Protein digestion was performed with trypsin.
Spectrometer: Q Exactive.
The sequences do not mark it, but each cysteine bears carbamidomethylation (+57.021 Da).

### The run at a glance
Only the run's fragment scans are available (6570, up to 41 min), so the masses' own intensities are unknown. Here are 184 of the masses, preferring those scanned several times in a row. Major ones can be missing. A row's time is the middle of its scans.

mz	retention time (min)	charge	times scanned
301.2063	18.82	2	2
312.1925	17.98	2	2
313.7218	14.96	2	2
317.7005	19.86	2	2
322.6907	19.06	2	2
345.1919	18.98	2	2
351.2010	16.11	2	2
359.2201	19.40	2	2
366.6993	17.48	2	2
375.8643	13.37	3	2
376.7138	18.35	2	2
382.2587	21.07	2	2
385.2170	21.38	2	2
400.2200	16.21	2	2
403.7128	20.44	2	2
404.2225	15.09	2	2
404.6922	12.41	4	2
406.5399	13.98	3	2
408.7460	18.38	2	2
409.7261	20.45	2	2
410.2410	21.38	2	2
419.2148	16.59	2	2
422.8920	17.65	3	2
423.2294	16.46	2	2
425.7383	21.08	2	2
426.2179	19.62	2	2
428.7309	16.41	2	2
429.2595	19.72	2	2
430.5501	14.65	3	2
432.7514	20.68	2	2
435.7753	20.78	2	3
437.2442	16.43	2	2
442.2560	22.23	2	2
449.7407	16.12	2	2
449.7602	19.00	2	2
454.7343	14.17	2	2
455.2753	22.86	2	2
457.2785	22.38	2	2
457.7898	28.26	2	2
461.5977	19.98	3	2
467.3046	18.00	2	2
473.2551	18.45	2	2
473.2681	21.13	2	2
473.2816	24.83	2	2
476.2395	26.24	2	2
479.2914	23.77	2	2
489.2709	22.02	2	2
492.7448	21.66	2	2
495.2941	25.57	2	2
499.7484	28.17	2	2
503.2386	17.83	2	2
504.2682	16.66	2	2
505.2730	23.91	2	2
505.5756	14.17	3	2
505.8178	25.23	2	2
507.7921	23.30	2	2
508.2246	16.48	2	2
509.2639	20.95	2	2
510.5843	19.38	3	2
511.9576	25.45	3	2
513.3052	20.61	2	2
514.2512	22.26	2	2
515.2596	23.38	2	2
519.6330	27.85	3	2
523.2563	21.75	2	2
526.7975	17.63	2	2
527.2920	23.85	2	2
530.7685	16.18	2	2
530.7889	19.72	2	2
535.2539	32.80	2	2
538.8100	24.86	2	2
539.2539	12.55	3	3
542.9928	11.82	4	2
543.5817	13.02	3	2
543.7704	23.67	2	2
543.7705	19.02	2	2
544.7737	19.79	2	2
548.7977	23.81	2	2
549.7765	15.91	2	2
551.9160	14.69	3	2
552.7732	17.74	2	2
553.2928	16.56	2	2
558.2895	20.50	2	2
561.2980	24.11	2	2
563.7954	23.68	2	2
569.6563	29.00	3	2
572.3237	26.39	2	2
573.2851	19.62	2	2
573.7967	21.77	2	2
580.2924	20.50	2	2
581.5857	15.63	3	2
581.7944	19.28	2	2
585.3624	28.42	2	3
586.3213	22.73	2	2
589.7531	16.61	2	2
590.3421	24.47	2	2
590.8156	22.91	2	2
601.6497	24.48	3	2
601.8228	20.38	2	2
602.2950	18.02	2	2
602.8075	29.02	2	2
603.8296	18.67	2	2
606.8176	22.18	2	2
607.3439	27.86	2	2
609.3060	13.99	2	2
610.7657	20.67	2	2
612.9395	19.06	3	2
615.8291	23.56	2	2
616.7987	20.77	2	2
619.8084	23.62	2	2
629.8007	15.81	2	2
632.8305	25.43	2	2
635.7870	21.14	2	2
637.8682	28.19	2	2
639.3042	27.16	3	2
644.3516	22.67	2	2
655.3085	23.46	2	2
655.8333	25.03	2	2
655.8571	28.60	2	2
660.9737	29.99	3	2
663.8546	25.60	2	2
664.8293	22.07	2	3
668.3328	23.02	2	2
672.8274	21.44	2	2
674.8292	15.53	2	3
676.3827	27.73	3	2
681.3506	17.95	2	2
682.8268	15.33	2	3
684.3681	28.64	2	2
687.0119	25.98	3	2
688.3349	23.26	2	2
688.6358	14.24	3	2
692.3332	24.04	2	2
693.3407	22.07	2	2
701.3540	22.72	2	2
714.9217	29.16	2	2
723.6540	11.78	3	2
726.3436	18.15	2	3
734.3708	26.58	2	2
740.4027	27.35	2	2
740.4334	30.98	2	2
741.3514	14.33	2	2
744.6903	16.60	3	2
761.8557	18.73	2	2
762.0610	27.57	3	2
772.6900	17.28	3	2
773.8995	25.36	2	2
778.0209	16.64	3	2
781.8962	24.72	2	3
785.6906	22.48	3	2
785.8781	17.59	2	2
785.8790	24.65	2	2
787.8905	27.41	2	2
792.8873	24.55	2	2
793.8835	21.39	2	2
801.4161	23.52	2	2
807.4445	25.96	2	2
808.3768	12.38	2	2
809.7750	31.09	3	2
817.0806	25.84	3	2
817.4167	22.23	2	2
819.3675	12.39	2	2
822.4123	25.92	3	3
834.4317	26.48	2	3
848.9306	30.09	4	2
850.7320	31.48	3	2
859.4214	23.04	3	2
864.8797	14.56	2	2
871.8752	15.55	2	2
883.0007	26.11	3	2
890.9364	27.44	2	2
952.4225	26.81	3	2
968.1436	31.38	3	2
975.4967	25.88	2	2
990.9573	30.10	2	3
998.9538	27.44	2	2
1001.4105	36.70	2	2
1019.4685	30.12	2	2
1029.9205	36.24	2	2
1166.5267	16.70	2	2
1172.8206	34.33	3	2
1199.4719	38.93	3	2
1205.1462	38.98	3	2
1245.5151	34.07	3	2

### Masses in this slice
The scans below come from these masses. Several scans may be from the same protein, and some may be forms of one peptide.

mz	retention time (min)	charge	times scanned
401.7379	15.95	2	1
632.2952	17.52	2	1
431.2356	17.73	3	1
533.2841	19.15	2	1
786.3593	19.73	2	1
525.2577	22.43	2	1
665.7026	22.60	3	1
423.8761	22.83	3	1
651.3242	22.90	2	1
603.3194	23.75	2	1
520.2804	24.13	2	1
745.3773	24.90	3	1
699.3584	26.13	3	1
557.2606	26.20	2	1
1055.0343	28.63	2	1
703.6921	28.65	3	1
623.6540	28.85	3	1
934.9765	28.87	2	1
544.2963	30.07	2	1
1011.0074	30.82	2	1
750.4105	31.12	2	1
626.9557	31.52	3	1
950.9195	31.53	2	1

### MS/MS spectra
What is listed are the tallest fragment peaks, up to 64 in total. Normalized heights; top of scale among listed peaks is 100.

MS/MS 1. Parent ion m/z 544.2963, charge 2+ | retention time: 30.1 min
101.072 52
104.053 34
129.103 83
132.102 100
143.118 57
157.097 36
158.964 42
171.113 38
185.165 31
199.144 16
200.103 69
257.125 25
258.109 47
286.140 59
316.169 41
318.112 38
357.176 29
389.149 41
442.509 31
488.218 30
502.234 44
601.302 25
Candidates: {"VADAMLAQGVL": "very strong"}
Interpreted peaks: 101.07 immonium Q | 104.05 immonium M | 132.10 y1 | 143.12 a2 | 171.11 b2 | 257.13 AQG internal | 258.11 ADA internal | 286.14 b3 | 316.17 AML internal | 318.11 DAM internal | 357.18 b4 | 389.15 ADAM internal | 488.22 b5 | 601.30 b6

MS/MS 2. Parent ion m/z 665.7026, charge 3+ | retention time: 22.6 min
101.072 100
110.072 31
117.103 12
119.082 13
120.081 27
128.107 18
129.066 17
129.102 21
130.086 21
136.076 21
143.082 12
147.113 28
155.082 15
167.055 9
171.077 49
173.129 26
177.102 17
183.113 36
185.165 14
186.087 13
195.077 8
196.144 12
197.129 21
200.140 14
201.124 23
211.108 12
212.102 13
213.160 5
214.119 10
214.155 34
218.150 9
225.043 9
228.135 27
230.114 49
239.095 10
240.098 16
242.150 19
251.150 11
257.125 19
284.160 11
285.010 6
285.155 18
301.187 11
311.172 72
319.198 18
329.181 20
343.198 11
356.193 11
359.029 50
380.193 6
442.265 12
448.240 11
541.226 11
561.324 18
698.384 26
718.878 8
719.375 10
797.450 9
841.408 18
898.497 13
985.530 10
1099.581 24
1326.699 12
Candidates: {"VTQIVQGAVNSTVHLETAK": "very strong"}
Interpreted peaks: 101.07 immonium Q | 110.07 immonium H | 129.10 y1-18 | 130.09 y1-17 | 147.11 y1 | 173.13 a2 | 183.11 b2-18 | 200.14 y2-18 | 201.12 b2 | 218.15 y2 | 228.14 GAV internal | 257.13 QGA internal | 285.16 VQG internal | 301.19 a3 | 311.17 b3-18 | 319.20 y3 | 329.18 b3 | 343.20 TQI internal | 356.19 VQGA internal | 380.19 HLE internal | 442.27 b4 | 448.24 y4 | 561.32 y5 | 698.38 y6 | 718.88 y14-18^2 | 719.38 y14-17^2 | 797.45 b8 | 898.50 y8 | 985.53 y9 | 1099.58 y10 | 1326.70 y13

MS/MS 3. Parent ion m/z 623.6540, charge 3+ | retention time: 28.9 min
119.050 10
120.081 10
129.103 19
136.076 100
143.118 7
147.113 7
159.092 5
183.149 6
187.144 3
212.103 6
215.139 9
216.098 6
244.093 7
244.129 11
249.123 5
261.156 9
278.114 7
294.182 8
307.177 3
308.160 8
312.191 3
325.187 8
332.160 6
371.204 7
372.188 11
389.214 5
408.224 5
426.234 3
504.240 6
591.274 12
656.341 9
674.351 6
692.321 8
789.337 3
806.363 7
Candidates: {"NPLTFTLLYNTSDQNK": "very strong"}
Interpreted peaks: 120.08 immonium F | 129.10 y1-18 | 136.08 immonium Y | 147.11 y1 | 187.14 LT-28 internal | 212.10 b2 | 215.14 LT internal | 216.10 NT internal | 244.09 DQ internal | 244.13 y2-17 | 249.12 TF internal | 261.16 y2 | 278.11 YN internal | 294.18 PLT-18 internal | 307.18 b3-18 | 308.16 b3-17 | 312.19 PLT internal | 325.19 b3 | 371.20 y3-18 | 372.19 y3-17 | 389.21 y3 | 408.22 b4-18 | 426.23 b4 | 504.24 y4 | 591.27 y5 | 656.34 b6-18 | 674.35 b6 | 692.32 y6 | 789.34 y7-17 | 806.36 y7

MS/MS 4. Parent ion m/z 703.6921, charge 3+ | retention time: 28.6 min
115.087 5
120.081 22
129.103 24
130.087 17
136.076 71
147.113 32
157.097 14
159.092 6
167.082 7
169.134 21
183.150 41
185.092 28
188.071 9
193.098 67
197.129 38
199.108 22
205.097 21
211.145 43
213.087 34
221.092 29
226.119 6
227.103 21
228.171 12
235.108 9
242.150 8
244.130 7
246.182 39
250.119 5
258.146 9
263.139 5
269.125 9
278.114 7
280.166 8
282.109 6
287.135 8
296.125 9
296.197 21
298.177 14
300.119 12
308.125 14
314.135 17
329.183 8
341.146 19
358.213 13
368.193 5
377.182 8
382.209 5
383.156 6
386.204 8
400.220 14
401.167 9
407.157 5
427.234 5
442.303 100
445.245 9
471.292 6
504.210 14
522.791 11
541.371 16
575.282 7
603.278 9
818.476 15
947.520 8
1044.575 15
Candidates: {"GYSPLFSPDTPENYVPVVK": "very strong"}
Interpreted peaks: 120.08 immonium F | 129.10 y1-18 | 130.09 y1-17 | 136.08 immonium Y | 147.11 y1 | 157.10 SP-28 internal | 167.08 SP-18 internal | 169.13 VP-28 internal | 183.15 PL-28 internal | 185.09 SP internal | 193.10 a2 | 197.13 VP internal | 199.11 TP internal | 211.15 PL internal | 213.09 PD internal | 221.09 b2 | 227.10 PE internal | 228.17 y2-18 | 235.11 FS internal | 246.18 y2 | 250.12 NY-28 internal | 263.14 YV internal | 278.11 NY internal | 280.17 SPL-18 internal | 282.11 SPD-18 internal | 296.13 PDT-18 internal | 296.20 VPV internal | 298.18 SPL internal | 300.12 SPD internal | 308.13 b3 | 314.14 PDT internal | 341.15 PEN internal | 358.21 PLF internal | 377.18 NYV internal | 401.17 SPDT internal | 407.16 ENY internal | 442.30 y4 | 445.25 SPLF internal | 504.21 PENY internal | 522.79 y9^2 | 541.37 y5 | 603.28 PENYV internal | 818.48 y7 | 947.52 y8 | 1044.58 y9

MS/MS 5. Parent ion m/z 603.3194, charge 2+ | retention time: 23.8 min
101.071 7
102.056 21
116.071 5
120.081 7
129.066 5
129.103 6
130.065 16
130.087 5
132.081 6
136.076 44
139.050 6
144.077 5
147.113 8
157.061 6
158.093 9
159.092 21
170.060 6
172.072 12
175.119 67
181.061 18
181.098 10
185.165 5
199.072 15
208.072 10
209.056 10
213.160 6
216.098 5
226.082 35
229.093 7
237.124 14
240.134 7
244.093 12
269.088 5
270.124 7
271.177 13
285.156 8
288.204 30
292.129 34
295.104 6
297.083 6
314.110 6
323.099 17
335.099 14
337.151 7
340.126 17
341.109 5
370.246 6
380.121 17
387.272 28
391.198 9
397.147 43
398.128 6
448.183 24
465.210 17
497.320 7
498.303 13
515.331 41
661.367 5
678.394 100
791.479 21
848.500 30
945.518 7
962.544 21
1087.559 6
Candidates: {"ENNGLYQVLR": "very strong"}
Interpreted peaks: 101.07 immonium Q | 102.06 a1 | 136.08 immonium Y | 144.08 NG-28 internal | 158.09 y1-17 | 172.07 NG internal | 175.12 y1 | 185.17 VL-28 internal | 213.16 VL internal | 216.10 a2 | 226.08 b2-18 | 229.09 NN internal | 244.09 b2 | 271.18 y2-17 | 285.16 NGL internal | 288.20 y2 | 292.13 YQ internal | 340.13 b3-18 | 341.11 b3-17 | 370.25 y3-17 | 387.27 y3 | 391.20 YQV internal | 397.15 b4-18 | 398.13 b4-17 | 497.32 y4-18 | 498.30 y4-17 | 515.33 y4 | 661.37 y5-17 | 678.39 y5 | 791.48 y6 | 848.50 y7 | 945.52 y8-17 | 962.54 y8

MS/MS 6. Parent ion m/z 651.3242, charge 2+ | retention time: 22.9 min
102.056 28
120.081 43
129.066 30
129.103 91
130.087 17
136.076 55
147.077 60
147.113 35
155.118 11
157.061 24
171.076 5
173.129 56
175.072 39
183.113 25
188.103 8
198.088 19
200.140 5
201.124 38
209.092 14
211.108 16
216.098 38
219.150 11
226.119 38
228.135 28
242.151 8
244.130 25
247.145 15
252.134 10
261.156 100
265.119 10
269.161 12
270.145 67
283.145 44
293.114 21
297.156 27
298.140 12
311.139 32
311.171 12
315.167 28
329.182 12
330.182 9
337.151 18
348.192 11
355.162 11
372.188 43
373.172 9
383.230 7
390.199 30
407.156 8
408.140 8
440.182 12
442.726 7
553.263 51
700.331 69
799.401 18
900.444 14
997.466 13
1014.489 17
Candidates: {"SSLNTVFYENK": "very strong"}
Interpreted peaks: 102.06 immonium E | 120.08 immonium F | 129.10 y1-18 | 130.09 y1-17 | 136.08 immonium Y | 147.08 a2 | 147.11 y1 | 157.06 b2-18 | 173.13 SL-28 internal | 175.07 b2 | 183.11 SL-18 internal | 188.10 NT-28 internal | 198.09 NT-18 internal | 200.14 LN-28 internal | 201.12 SL internal | 216.10 NT internal | 219.15 VF-28 internal | 228.14 LN internal | 244.13 y2-17 | 247.15 VF internal | 261.16 y2 | 265.12 YE-28 internal | 270.15 b3-18 | 283.15 FY-28 internal | 293.11 YE internal | 297.16 SLN-18 internal | 311.14 FY internal | 311.17 LNT-18 internal | 315.17 SLN internal | 329.18 LNT internal | 330.18 TVF-18 internal | 348.19 TVF internal | 372.19 y3-18 | 373.17 y3-17 | 390.20 y3 | 407.16 YEN internal | 440.18 FYE internal | 553.26 y4 | 700.33 y5 | 799.40 y6 | 900.44 y7 | 997.47 y8-17 | 1014.49 y8

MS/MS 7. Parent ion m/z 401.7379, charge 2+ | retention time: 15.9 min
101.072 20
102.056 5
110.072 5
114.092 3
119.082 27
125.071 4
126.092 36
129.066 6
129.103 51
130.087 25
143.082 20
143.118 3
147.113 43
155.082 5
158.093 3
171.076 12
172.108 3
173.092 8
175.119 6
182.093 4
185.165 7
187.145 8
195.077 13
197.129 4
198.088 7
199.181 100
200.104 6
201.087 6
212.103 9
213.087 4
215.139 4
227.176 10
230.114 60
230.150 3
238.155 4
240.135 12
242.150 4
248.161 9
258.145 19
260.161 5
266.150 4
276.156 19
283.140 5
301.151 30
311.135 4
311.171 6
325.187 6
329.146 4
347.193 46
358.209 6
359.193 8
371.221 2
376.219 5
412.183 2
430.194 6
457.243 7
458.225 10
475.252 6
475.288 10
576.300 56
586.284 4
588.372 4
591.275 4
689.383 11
Candidates: {"LITQAEK": "very strong"}
Interpreted peaks: 101.07 immonium Q | 102.06 immonium E | 129.10 y1-18 | 130.09 y1-17 | 147.11 y1 | 172.11 QA-28 internal | 173.09 AE-28 internal | 187.15 IT-28 internal | 197.13 IT-18 internal | 199.18 a2 | 200.10 QA internal | 201.09 AE internal | 212.10 TQ-18 internal | 215.14 IT internal | 227.18 b2 | 230.11 TQ internal | 258.15 y2-18 | 276.16 y2 | 283.14 TQA-18 internal | 301.15 TQA internal | 311.14 QAE-18 internal | 329.15 QAE internal | 347.19 y3 | 430.19 TQAE internal | 457.24 y4-18 | 458.23 y4-17 | 475.25 y4 | 576.30 y5 | 689.38 y6

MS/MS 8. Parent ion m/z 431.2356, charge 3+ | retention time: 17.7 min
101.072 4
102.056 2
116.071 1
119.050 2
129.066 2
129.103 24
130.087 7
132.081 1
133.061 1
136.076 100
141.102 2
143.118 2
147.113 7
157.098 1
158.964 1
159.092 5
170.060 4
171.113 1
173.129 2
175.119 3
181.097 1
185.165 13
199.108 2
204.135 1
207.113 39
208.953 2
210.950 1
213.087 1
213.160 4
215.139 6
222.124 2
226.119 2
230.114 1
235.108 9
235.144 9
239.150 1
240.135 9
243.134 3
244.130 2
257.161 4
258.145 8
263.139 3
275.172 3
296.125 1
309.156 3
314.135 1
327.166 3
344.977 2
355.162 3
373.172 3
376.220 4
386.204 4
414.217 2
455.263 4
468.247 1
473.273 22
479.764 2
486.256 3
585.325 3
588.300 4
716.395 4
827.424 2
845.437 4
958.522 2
Candidates: {"AYVLEKDPTQK": "very strong"}
Interpreted peaks: 101.07 immonium Q | 102.06 immonium E | 129.10 y1-18 | 130.09 y1-17 | 136.08 immonium Y | 147.11 y1 | 171.11 PT-28 internal | 181.10 PT-18 internal | 185.17 VL-28 internal | 199.11 PT internal | 207.11 a2 | 213.09 DP internal | 213.16 VL internal | 215.14 LE-28 internal | 230.11 TQ internal | 235.11 b2 | 235.14 YV-28 internal | 243.13 LE internal | 244.13 KD internal | 257.16 y2-18 | 258.15 y2-17 | 263.14 YV internal | 275.17 y2 | 296.13 DPT-18 internal | 309.16 PTQ-18 internal | 314.14 DPT internal | 327.17 PTQ internal | 355.16 EKD-18 internal | 373.17 EKD internal | 376.22 y3 | 414.22 y7-18^2 | 455.26 y4-18 | 473.27 y4 | 479.76 y8^2 | 486.26 LEKD internal | 588.30 y5 | 716.40 y6 | 827.42 y7-18 | 845.44 y7 | 958.52 y8

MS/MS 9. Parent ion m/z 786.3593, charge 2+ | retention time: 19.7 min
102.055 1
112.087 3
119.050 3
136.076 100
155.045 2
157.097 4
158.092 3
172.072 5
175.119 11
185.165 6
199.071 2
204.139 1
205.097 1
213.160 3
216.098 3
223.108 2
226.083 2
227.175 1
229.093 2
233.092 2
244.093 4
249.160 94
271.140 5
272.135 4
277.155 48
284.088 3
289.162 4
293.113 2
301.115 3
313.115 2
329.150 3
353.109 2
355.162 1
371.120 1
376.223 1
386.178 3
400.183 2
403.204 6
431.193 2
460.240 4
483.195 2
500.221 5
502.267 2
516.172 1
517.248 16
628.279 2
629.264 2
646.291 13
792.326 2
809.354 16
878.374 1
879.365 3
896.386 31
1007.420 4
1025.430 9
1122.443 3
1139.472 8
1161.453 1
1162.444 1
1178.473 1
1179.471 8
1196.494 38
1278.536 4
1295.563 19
Candidates: {"YLVGNESYENNNR": "very strong"}
Interpreted peaks: 102.06 immonium E | 112.09 immonium R-17 | 136.08 immonium Y | 157.10 VG internal | 158.09 y1-17 | 172.07 GN internal | 175.12 y1 | 185.17 LV-28 internal | 213.16 LV internal | 216.10 NE-28 internal | 226.08 NE-18 internal | 229.09 NN internal | 244.09 NE internal | 249.16 a2 | 271.14 VGN internal | 272.14 y2-17 | 277.16 b2 | 289.16 y2 | 293.11 YE internal | 301.12 GNE internal | 376.22 b3 | 386.18 y3-17 | 400.18 VGNE internal | 403.20 y3 | 500.22 y4-17 | 517.25 y4 | 628.28 y5-18 | 629.26 y5-17 | 646.29 y5 | 792.33 y6-17 | 809.35 y6 | 878.37 y7-18 | 879.37 y7-17 | 896.39 y7 | 1007.42 y8-18 | 1025.43 y8 | 1122.44 y9-17 | 1139.47 y9 | 1178.47 y10-18 | 1179.47 y10-17 | 1196.49 y10 | 1278.54 y11-17 | 1295.56 y11

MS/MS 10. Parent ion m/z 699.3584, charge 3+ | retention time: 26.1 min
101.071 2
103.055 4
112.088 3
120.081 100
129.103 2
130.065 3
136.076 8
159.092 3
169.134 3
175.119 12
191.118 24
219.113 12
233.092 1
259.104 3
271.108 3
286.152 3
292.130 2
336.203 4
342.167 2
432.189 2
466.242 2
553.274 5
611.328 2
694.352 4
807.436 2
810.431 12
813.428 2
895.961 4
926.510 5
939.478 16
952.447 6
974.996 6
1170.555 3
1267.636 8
Candidates: {"FASGNPVRPEDIIFSYQR": "very strong"}
Interpreted peaks: 101.07 immonium Q | 112.09 immonium R-17 | 120.08 immonium F | 136.08 immonium Y | 175.12 y1 | 191.12 a2 | 219.11 b2 | 259.10 SGN internal | 286.15 y2-17 | 292.13 YQ internal | 466.24 y3 | 553.27 y4 | 694.35 PVRPED internal | 810.43 y13^2 | 813.43 y6 | 895.96 y15^2 | 926.51 y7 | 939.48 y16^2 | 975.00 y17^2 | 1170.56 b11 | 1267.64 y10

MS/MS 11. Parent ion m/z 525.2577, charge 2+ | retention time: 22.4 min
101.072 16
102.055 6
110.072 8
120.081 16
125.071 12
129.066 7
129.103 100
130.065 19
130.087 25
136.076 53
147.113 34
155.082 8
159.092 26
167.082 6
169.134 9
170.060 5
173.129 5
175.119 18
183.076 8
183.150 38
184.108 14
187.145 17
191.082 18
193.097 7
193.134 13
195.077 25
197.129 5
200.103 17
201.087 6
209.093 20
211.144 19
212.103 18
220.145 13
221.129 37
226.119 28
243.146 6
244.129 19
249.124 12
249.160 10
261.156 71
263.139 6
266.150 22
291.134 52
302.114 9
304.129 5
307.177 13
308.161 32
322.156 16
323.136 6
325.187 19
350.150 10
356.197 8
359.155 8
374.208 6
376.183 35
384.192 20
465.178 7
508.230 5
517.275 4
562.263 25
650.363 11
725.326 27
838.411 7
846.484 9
Candidates: {"NPLYWDNK": "very strong"}
Interpreted peaks: 129.10 y1-18 | 130.09 y1-17 | 136.08 immonium Y | 147.11 y1 | 159.09 immonium W | 184.11 a2 | 195.08 b2-17 | 212.10 b2 | 243.15 y2-18 | 244.13 y2-17 | 261.16 y2 | 307.18 b3-18 | 308.16 b3-17 | 325.19 b3 | 359.16 y3-17 | 374.21 PLY internal | 376.18 y3 | 465.18 YWD internal | 562.26 y4 | 725.33 y5 | 838.41 y6

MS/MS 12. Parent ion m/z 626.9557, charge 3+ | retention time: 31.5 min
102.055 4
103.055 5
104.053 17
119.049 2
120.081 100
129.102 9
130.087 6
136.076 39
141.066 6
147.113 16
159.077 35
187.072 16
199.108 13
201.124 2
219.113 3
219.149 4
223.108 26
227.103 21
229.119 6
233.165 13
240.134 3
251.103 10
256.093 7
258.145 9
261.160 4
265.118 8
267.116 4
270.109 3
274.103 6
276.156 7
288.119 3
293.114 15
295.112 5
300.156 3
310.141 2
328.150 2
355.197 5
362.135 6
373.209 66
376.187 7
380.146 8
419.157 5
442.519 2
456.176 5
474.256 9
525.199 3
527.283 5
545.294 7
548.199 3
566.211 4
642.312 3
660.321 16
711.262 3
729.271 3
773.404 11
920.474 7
Candidates: {"DASYEYMVFLDATPEK": "very strong"}
Interpreted peaks: 102.06 immonium E | 104.05 immonium M | 120.08 immonium F | 129.10 y1-18 | 130.09 y1-17 | 136.08 immonium Y | 147.11 y1 | 159.08 a2 | 187.07 b2 | 199.11 TP internal | 223.11 SY-28 internal | 227.10 PE internal | 229.12 y4-17^2 | 233.17 FL-28 internal | 251.10 SY internal | 256.09 b3-18 | 258.15 y2-18 | 261.16 FL internal | 265.12 YE-28 internal | 267.12 YM-28 internal | 270.11 DAT-18 internal | 274.10 b3 | 276.16 y2 | 288.12 DAT internal | 293.11 YE internal | 295.11 YM internal | 300.16 LDA internal | 310.14 TPE-18 internal | 328.15 TPE internal | 355.20 y3-18 | 362.14 SYE-18 internal | 373.21 y3 | 376.19 FLD internal | 380.15 SYE internal | 419.16 b4-18 | 456.18 YEY internal | 474.26 y4 | 527.28 y5-18 | 545.29 y5 | 548.20 b5-18 | 566.21 b5 | 642.31 y6-18 | 660.32 y6 | 711.26 b6-18 | 729.27 b6 | 773.40 y7 | 920.47 y8

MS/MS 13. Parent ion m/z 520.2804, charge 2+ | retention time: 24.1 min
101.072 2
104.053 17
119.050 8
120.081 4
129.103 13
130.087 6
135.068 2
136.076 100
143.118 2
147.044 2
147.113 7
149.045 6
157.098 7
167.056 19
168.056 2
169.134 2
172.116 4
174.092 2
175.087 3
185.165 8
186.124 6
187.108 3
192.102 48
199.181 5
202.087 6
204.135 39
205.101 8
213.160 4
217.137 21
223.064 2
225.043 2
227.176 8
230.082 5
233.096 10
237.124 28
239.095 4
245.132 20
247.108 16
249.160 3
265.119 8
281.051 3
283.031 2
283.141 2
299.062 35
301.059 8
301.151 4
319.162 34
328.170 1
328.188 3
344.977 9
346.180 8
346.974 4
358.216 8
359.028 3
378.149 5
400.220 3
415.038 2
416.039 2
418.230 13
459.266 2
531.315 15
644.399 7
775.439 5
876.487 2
Candidates: {"YTMILVDGK": "very strong"}
Interpreted peaks: 104.05 immonium M | 129.10 y1-18 | 130.09 y1-17 | 136.08 immonium Y | 147.11 y1 | 185.17 LV-28 internal | 186.12 y2-18 | 187.11 y2-17 | 199.18 IL-28 internal | 204.14 y2 | 205.10 TM-28 internal | 213.16 LV internal | 217.14 MI-28 internal | 227.18 IL internal | 233.10 TM internal | 237.12 a2 | 245.13 MI internal | 247.11 b2-18 | 265.12 b2 | 301.15 y3-18 | 319.16 y3 | 328.17 TMI-18 internal | 328.19 LVD internal | 346.18 TMI internal | 358.22 MIL internal | 378.15 b3-18 | 400.22 y4-18 | 418.23 y4 | 459.27 TMIL internal | 531.32 y5 | 644.40 y6 | 775.44 y7 | 876.49 y8

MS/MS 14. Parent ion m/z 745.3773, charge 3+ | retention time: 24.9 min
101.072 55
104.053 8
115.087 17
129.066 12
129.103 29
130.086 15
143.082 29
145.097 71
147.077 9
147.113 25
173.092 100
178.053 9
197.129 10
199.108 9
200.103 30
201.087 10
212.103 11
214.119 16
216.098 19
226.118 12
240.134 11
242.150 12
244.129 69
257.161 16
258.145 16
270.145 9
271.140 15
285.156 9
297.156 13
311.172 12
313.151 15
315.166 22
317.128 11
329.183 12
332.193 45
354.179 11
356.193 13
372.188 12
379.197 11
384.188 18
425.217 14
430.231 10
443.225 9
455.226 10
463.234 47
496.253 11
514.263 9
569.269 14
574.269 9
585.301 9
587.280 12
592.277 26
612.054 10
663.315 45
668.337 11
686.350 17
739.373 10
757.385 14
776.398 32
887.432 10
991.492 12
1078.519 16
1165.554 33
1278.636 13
Candidates: {"TAAASAGGVAAQLSSSQLAEMGQK": "very strong"}
Interpreted peaks: 101.07 immonium Q | 104.05 immonium M | 115.09 AA-28 internal | 129.07 AG internal | 129.10 y1-18 | 130.09 y1-17 | 143.08 AA internal | 145.10 a2 | 147.11 y1 | 173.09 b2 | 200.10 AQ internal | 201.09 AE internal | 214.12 AAA internal | 216.10 SQ internal | 226.12 b3-18 | 242.15 QL internal | 244.13 b3 | 257.16 y2-18 | 258.15 y2-17 | 271.14 AAQ internal | 285.16 AGGV internal | 297.16 b4-18 | 311.17 QLS-18 internal | 315.17 b4 | 317.13 MGQ internal | 329.18 QLS internal | 332.19 y3 | 384.19 b5-18 | 455.23 b6-18 | 463.23 y4 | 496.25 y9^2 | 569.27 b8-18 | 574.27 y5-18 | 587.28 b8 | 592.28 y5 | 663.32 y6 | 668.34 b9-18 | 686.35 b9 | 739.37 y14^2 | 757.39 b10 | 776.40 y7 | 887.43 y8-17 | 991.49 y9 | 1078.52 y10 | 1165.55 y11 | 1278.64 y12

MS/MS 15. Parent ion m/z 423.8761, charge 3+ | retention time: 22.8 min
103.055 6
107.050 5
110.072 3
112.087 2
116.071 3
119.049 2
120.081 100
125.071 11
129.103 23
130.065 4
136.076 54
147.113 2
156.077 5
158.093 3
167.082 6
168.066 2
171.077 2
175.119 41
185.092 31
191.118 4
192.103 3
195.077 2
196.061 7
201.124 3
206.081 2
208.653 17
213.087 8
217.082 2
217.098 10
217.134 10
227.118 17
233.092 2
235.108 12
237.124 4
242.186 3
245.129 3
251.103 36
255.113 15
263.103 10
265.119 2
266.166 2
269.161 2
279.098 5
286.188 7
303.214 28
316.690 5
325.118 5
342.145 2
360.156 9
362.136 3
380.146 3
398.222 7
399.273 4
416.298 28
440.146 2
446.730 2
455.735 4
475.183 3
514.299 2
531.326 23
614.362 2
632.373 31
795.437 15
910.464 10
Candidates: {"DPFDYTDLKR": "very strong"}
Interpreted peaks: 112.09 immonium R-17 | 120.08 immonium F | 136.08 immonium Y | 158.09 y1-17 | 175.12 y1 | 185.09 a2 | 195.08 b2-18 | 208.65 y3^2 | 213.09 b2 | 217.08 TD internal | 217.13 PF-28 internal | 235.11 FD-28 internal | 237.12 YT-28 internal | 242.19 LK internal | 245.13 PF internal | 251.10 DY-28 internal | 263.10 FD internal | 265.12 YT internal | 266.17 y4^2 | 279.10 DY internal | 286.19 y2-17 | 303.21 y2 | 316.69 y5^2 | 342.15 b3-18 | 360.16 b3 | 362.14 DYT-18 internal | 380.15 DYT internal | 398.22 y6^2 | 399.27 y3-17 | 416.30 y3 | 446.73 y7-18^2 | 455.74 y7^2 | 475.18 b4 | 514.30 y4-17 | 531.33 y4 | 614.36 y5-18 | 632.37 y5 | 795.44 y6 | 910.46 y7

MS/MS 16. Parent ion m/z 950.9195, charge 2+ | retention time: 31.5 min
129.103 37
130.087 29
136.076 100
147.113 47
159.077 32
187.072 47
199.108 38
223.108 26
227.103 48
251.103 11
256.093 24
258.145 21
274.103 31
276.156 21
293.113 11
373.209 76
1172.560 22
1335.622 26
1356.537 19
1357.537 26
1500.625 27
Relative to scan 12, this peptide measures about 21.98 Da heavier. The peaks in common include that scan's b2, b3, y1, y2 and y3.
Candidates: {"DASYEYMVFLDATPEK + a sodium ion in place of a proton (+21.982 Da) (site open)": "strong"}
Interpreted peaks: 129.10 y1-18 | 130.09 y1-17 | 136.08 immonium Y | 147.11 y1 | 159.08 a2 | 187.07 b2 | 199.11 TP internal | 223.11 SY-28 internal | 227.10 PE internal | 251.10 SY internal | 256.09 b3-18 | 258.15 y2-18 | 274.10 b3 | 276.16 y2 | 293.11 YE internal | 373.21 y3 | 1172.56 y10 | 1335.62 y11 | 1356.54 b11 | 1357.54 b11 iso1

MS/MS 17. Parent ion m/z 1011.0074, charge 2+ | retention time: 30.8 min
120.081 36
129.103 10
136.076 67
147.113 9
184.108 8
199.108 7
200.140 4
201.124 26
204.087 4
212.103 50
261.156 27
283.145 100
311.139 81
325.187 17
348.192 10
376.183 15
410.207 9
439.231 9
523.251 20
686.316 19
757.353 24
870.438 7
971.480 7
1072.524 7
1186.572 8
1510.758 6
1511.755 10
Candidates: {"YFVTPNINTTIAYFDGGK": "very strong"}
Interpreted peaks: 120.08 immonium F | 129.10 y1-18 | 136.08 immonium Y | 147.11 y1 | 184.11 PN-28 internal | 199.11 TP internal | 201.12 VT internal | 212.10 PN internal | 261.16 y3 | 283.15 a2 | 311.14 b2 | 325.19 PNI internal | 348.19 FVT internal | 376.18 y4 | 410.21 b3 | 439.23 PNIN internal | 523.25 y5 | 686.32 y6 | 757.35 y7 | 870.44 y8 | 971.48 y9 | 1072.52 y10 | 1186.57 y11 | 1510.76 y14 | 1511.76 y14 iso1

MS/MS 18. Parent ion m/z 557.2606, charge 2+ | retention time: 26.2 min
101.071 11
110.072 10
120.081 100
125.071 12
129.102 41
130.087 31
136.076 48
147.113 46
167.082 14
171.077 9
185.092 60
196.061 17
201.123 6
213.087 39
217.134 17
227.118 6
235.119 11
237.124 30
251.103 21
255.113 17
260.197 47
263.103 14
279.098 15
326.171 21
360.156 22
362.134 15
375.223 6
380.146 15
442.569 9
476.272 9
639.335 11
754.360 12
Relative to scan 15, the neutral mass is about 156.10 Da lighter. Shared peaks include scan 15's b2 and b3. Shifted by that mass: that scan's y2 to 147.11 (y1 here), y3 to 260.20 (y2 here), y4 to 375.22 (y3 here), y5 to 476.27 (y4 here), y6 to 639.34 (y5 here).
Candidates: {"DPFDYTDLK": "very strong"}
Interpreted peaks: 120.08 immonium F | 129.10 y1-18 | 130.09 y1-17 | 136.08 immonium Y | 147.11 y1 | 185.09 a2 | 213.09 b2 | 251.10 DY-28 internal | 260.20 y2 | 263.10 FD internal | 279.10 DY internal | 360.16 b3 | 362.13 DYT-18 internal | 375.22 y3 | 380.15 DYT internal | 476.27 y4 | 639.34 y5 | 754.36 y6

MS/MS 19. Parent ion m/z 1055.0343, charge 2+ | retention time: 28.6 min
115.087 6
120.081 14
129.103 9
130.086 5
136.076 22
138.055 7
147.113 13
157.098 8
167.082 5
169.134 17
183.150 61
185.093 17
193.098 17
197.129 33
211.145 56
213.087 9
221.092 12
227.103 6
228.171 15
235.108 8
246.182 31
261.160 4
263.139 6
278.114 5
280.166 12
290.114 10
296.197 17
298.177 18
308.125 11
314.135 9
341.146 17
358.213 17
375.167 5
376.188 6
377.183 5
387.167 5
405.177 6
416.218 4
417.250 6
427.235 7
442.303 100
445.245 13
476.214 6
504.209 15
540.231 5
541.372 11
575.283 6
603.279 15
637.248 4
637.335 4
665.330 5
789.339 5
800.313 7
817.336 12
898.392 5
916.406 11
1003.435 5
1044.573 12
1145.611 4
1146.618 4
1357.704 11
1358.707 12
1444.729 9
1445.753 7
Same neutral mass as scan 4, in a different charge state and at about the same time. The peaks in common include scan 4's b2, b3, y1, y2, y4, y5 and y9.
Candidates: {"GYSPLFSPDTPENYVPVVK": "very strong"}
Interpreted peaks: 120.08 immonium F | 129.10 y1-18 | 130.09 y1-17 | 136.08 immonium Y | 147.11 y1 | 193.10 a2 | 221.09 b2 | 228.17 y2-18 | 246.18 y2 | 280.17 SPL-18 internal | 290.11 b3-18 | 296.20 VPV internal | 298.18 SPL internal | 308.13 b3 | 314.14 PDT internal | 341.15 PEN internal | 358.21 PLF internal | 377.18 a4 | 387.17 b4-18 | 405.18 b4 | 442.30 y4 | 445.25 SPLF internal | 504.21 PENY internal | 540.23 PDTPE internal | 541.37 y5 | 603.28 PENYV internal | 637.34 a6 | 665.33 b6 | 1044.57 y9 | 1357.70 y12 | 1358.71 y12 iso1 | 1444.73 y13

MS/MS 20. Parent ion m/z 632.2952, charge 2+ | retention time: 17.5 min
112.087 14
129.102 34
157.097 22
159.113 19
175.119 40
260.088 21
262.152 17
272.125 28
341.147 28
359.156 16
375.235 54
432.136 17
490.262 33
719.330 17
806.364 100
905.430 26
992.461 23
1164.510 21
Candidates: {"VGDSVSNDDISR": "very strong"}
Interpreted peaks: 112.09 immonium R-17 | 129.10 a2 | 157.10 b2 | 175.12 y1 | 260.09 GDS internal | 262.15 y2 | 272.13 b3 | 341.15 b4-18 | 359.16 b4 | 375.24 y3 | 432.14 SNDD internal | 490.26 y4 | 719.33 y6 | 806.36 y7 | 905.43 y8 | 992.46 y9 | 1164.51 y11

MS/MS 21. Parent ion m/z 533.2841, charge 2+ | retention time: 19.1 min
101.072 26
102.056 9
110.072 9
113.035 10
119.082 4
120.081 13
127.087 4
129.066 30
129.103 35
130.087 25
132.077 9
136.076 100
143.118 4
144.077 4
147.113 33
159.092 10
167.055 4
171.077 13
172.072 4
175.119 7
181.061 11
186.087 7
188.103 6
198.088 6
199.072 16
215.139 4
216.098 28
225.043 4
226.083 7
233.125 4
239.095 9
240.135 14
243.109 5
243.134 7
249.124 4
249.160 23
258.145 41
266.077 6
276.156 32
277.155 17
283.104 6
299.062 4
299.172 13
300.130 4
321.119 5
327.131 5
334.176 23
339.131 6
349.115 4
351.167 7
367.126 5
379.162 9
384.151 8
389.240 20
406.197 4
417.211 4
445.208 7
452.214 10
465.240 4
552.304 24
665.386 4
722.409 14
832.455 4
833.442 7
Candidates: {"TNQGIYIEK": "very strong"}
Interpreted peaks: 101.07 immonium Q | 102.06 immonium E | 129.10 y1-18 | 130.09 y1-17 | 136.08 immonium Y | 147.11 y1 | 186.09 QG internal | 188.10 a2 | 198.09 b2-18 | 199.07 b2-17 | 215.14 IE-28 internal | 216.10 b2 | 243.11 NQ internal | 243.13 IE internal | 249.16 IY-28 internal | 258.15 y2-18 | 276.16 y2 | 277.16 IY internal | 299.17 QGI internal | 300.13 NQG internal | 327.13 b3-17 | 334.18 GIY internal | 384.15 b4-17 | 389.24 y3 | 406.20 YIE internal | 552.30 y4 | 665.39 y5 | 722.41 y6 | 832.46 y7-18 | 833.44 y7-17

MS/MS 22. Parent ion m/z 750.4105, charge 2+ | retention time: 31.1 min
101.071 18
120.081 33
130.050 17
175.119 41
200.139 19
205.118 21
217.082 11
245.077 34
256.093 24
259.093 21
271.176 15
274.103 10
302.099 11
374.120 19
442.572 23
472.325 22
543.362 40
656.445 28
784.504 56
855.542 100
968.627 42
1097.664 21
Candidates: {"ASDEELAQLAALIR": "very strong"}
Interpreted peaks: 101.07 immonium Q | 175.12 y1 | 217.08 DE-28 internal | 245.08 DE internal | 256.09 b3-18 | 259.09 EE internal | 271.18 y2-17 | 274.10 b3 | 374.12 DEE internal | 472.33 y4 | 543.36 y5 | 656.45 y6 | 784.50 y7 | 855.54 y8 | 968.63 y9 | 1097.66 y10

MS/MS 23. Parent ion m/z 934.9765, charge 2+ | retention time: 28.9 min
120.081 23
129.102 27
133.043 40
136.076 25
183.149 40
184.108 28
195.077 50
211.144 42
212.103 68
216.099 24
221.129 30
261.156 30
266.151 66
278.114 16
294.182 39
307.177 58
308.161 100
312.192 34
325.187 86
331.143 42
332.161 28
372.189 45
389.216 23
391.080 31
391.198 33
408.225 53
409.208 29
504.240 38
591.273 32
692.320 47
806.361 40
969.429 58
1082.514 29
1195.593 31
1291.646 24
Same neutral mass as scan 3, in a different charge state and at about the same time. Shared peaks include that scan's b2, b3, y2, y3, y4, y5, y6 and y7.
Candidates: {"NPLTFTLLYNTSDQNK": "very strong"}
Interpreted peaks: 120.08 immonium F | 129.10 y1-18 | 136.08 immonium Y | 183.15 PL-28 internal | 184.11 a2 | 195.08 b2-17 | 211.14 PL internal | 212.10 b2 | 216.10 NT internal | 261.16 y2 | 278.11 YN internal | 294.18 PLT-18 internal | 307.18 b3-18 | 308.16 b3-17 | 312.19 PLT internal | 325.19 b3 | 372.19 y3-17 | 389.22 y3 | 391.20 LYN internal | 408.23 b4-18 | 409.21 b4-17 | 504.24 y4 | 591.27 y5 | 692.32 y6 | 806.36 y7 | 969.43 y8 | 1082.51 y9 | 1195.59 y10

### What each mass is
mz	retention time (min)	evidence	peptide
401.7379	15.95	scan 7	LITQAEK
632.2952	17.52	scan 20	VGDSVSNDDISR
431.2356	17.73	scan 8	AYVLEKDPTQK
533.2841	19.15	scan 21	TNQGIYIEK
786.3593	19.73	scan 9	YLVGNESYENNNR
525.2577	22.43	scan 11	NPLYWDNK
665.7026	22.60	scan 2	VTQIVQGAVNSTVHLETAK
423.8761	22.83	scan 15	DPFDYTDLKR
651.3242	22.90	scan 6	SSLNTVFYENK
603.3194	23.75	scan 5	ENNGLYQVLR
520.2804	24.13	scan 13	YTMILVDGK
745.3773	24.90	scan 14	TAAASAGGVAAQLSSSQLAEMGQK
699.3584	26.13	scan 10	FASGNPVRPEDIIFSYQR
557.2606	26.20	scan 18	DPFDYTDLK
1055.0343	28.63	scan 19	GYSPLFSPDTPENYVPVVK
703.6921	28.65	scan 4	GYSPLFSPDTPENYVPVVK
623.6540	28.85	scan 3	NPLTFTLLYNTSDQNK
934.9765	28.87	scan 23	NPLTFTLLYNTSDQNK
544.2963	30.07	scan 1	VADAMLAQGVL
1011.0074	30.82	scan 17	YFVTPNINTTIAYFDGGK
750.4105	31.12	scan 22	ASDEELAQLAALIR
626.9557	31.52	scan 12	DASYEYMVFLDATPEK
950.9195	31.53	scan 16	DASYEYMVFLDATPEK with a sodium ion in place of a proton (+21.982 Da); the site is not settled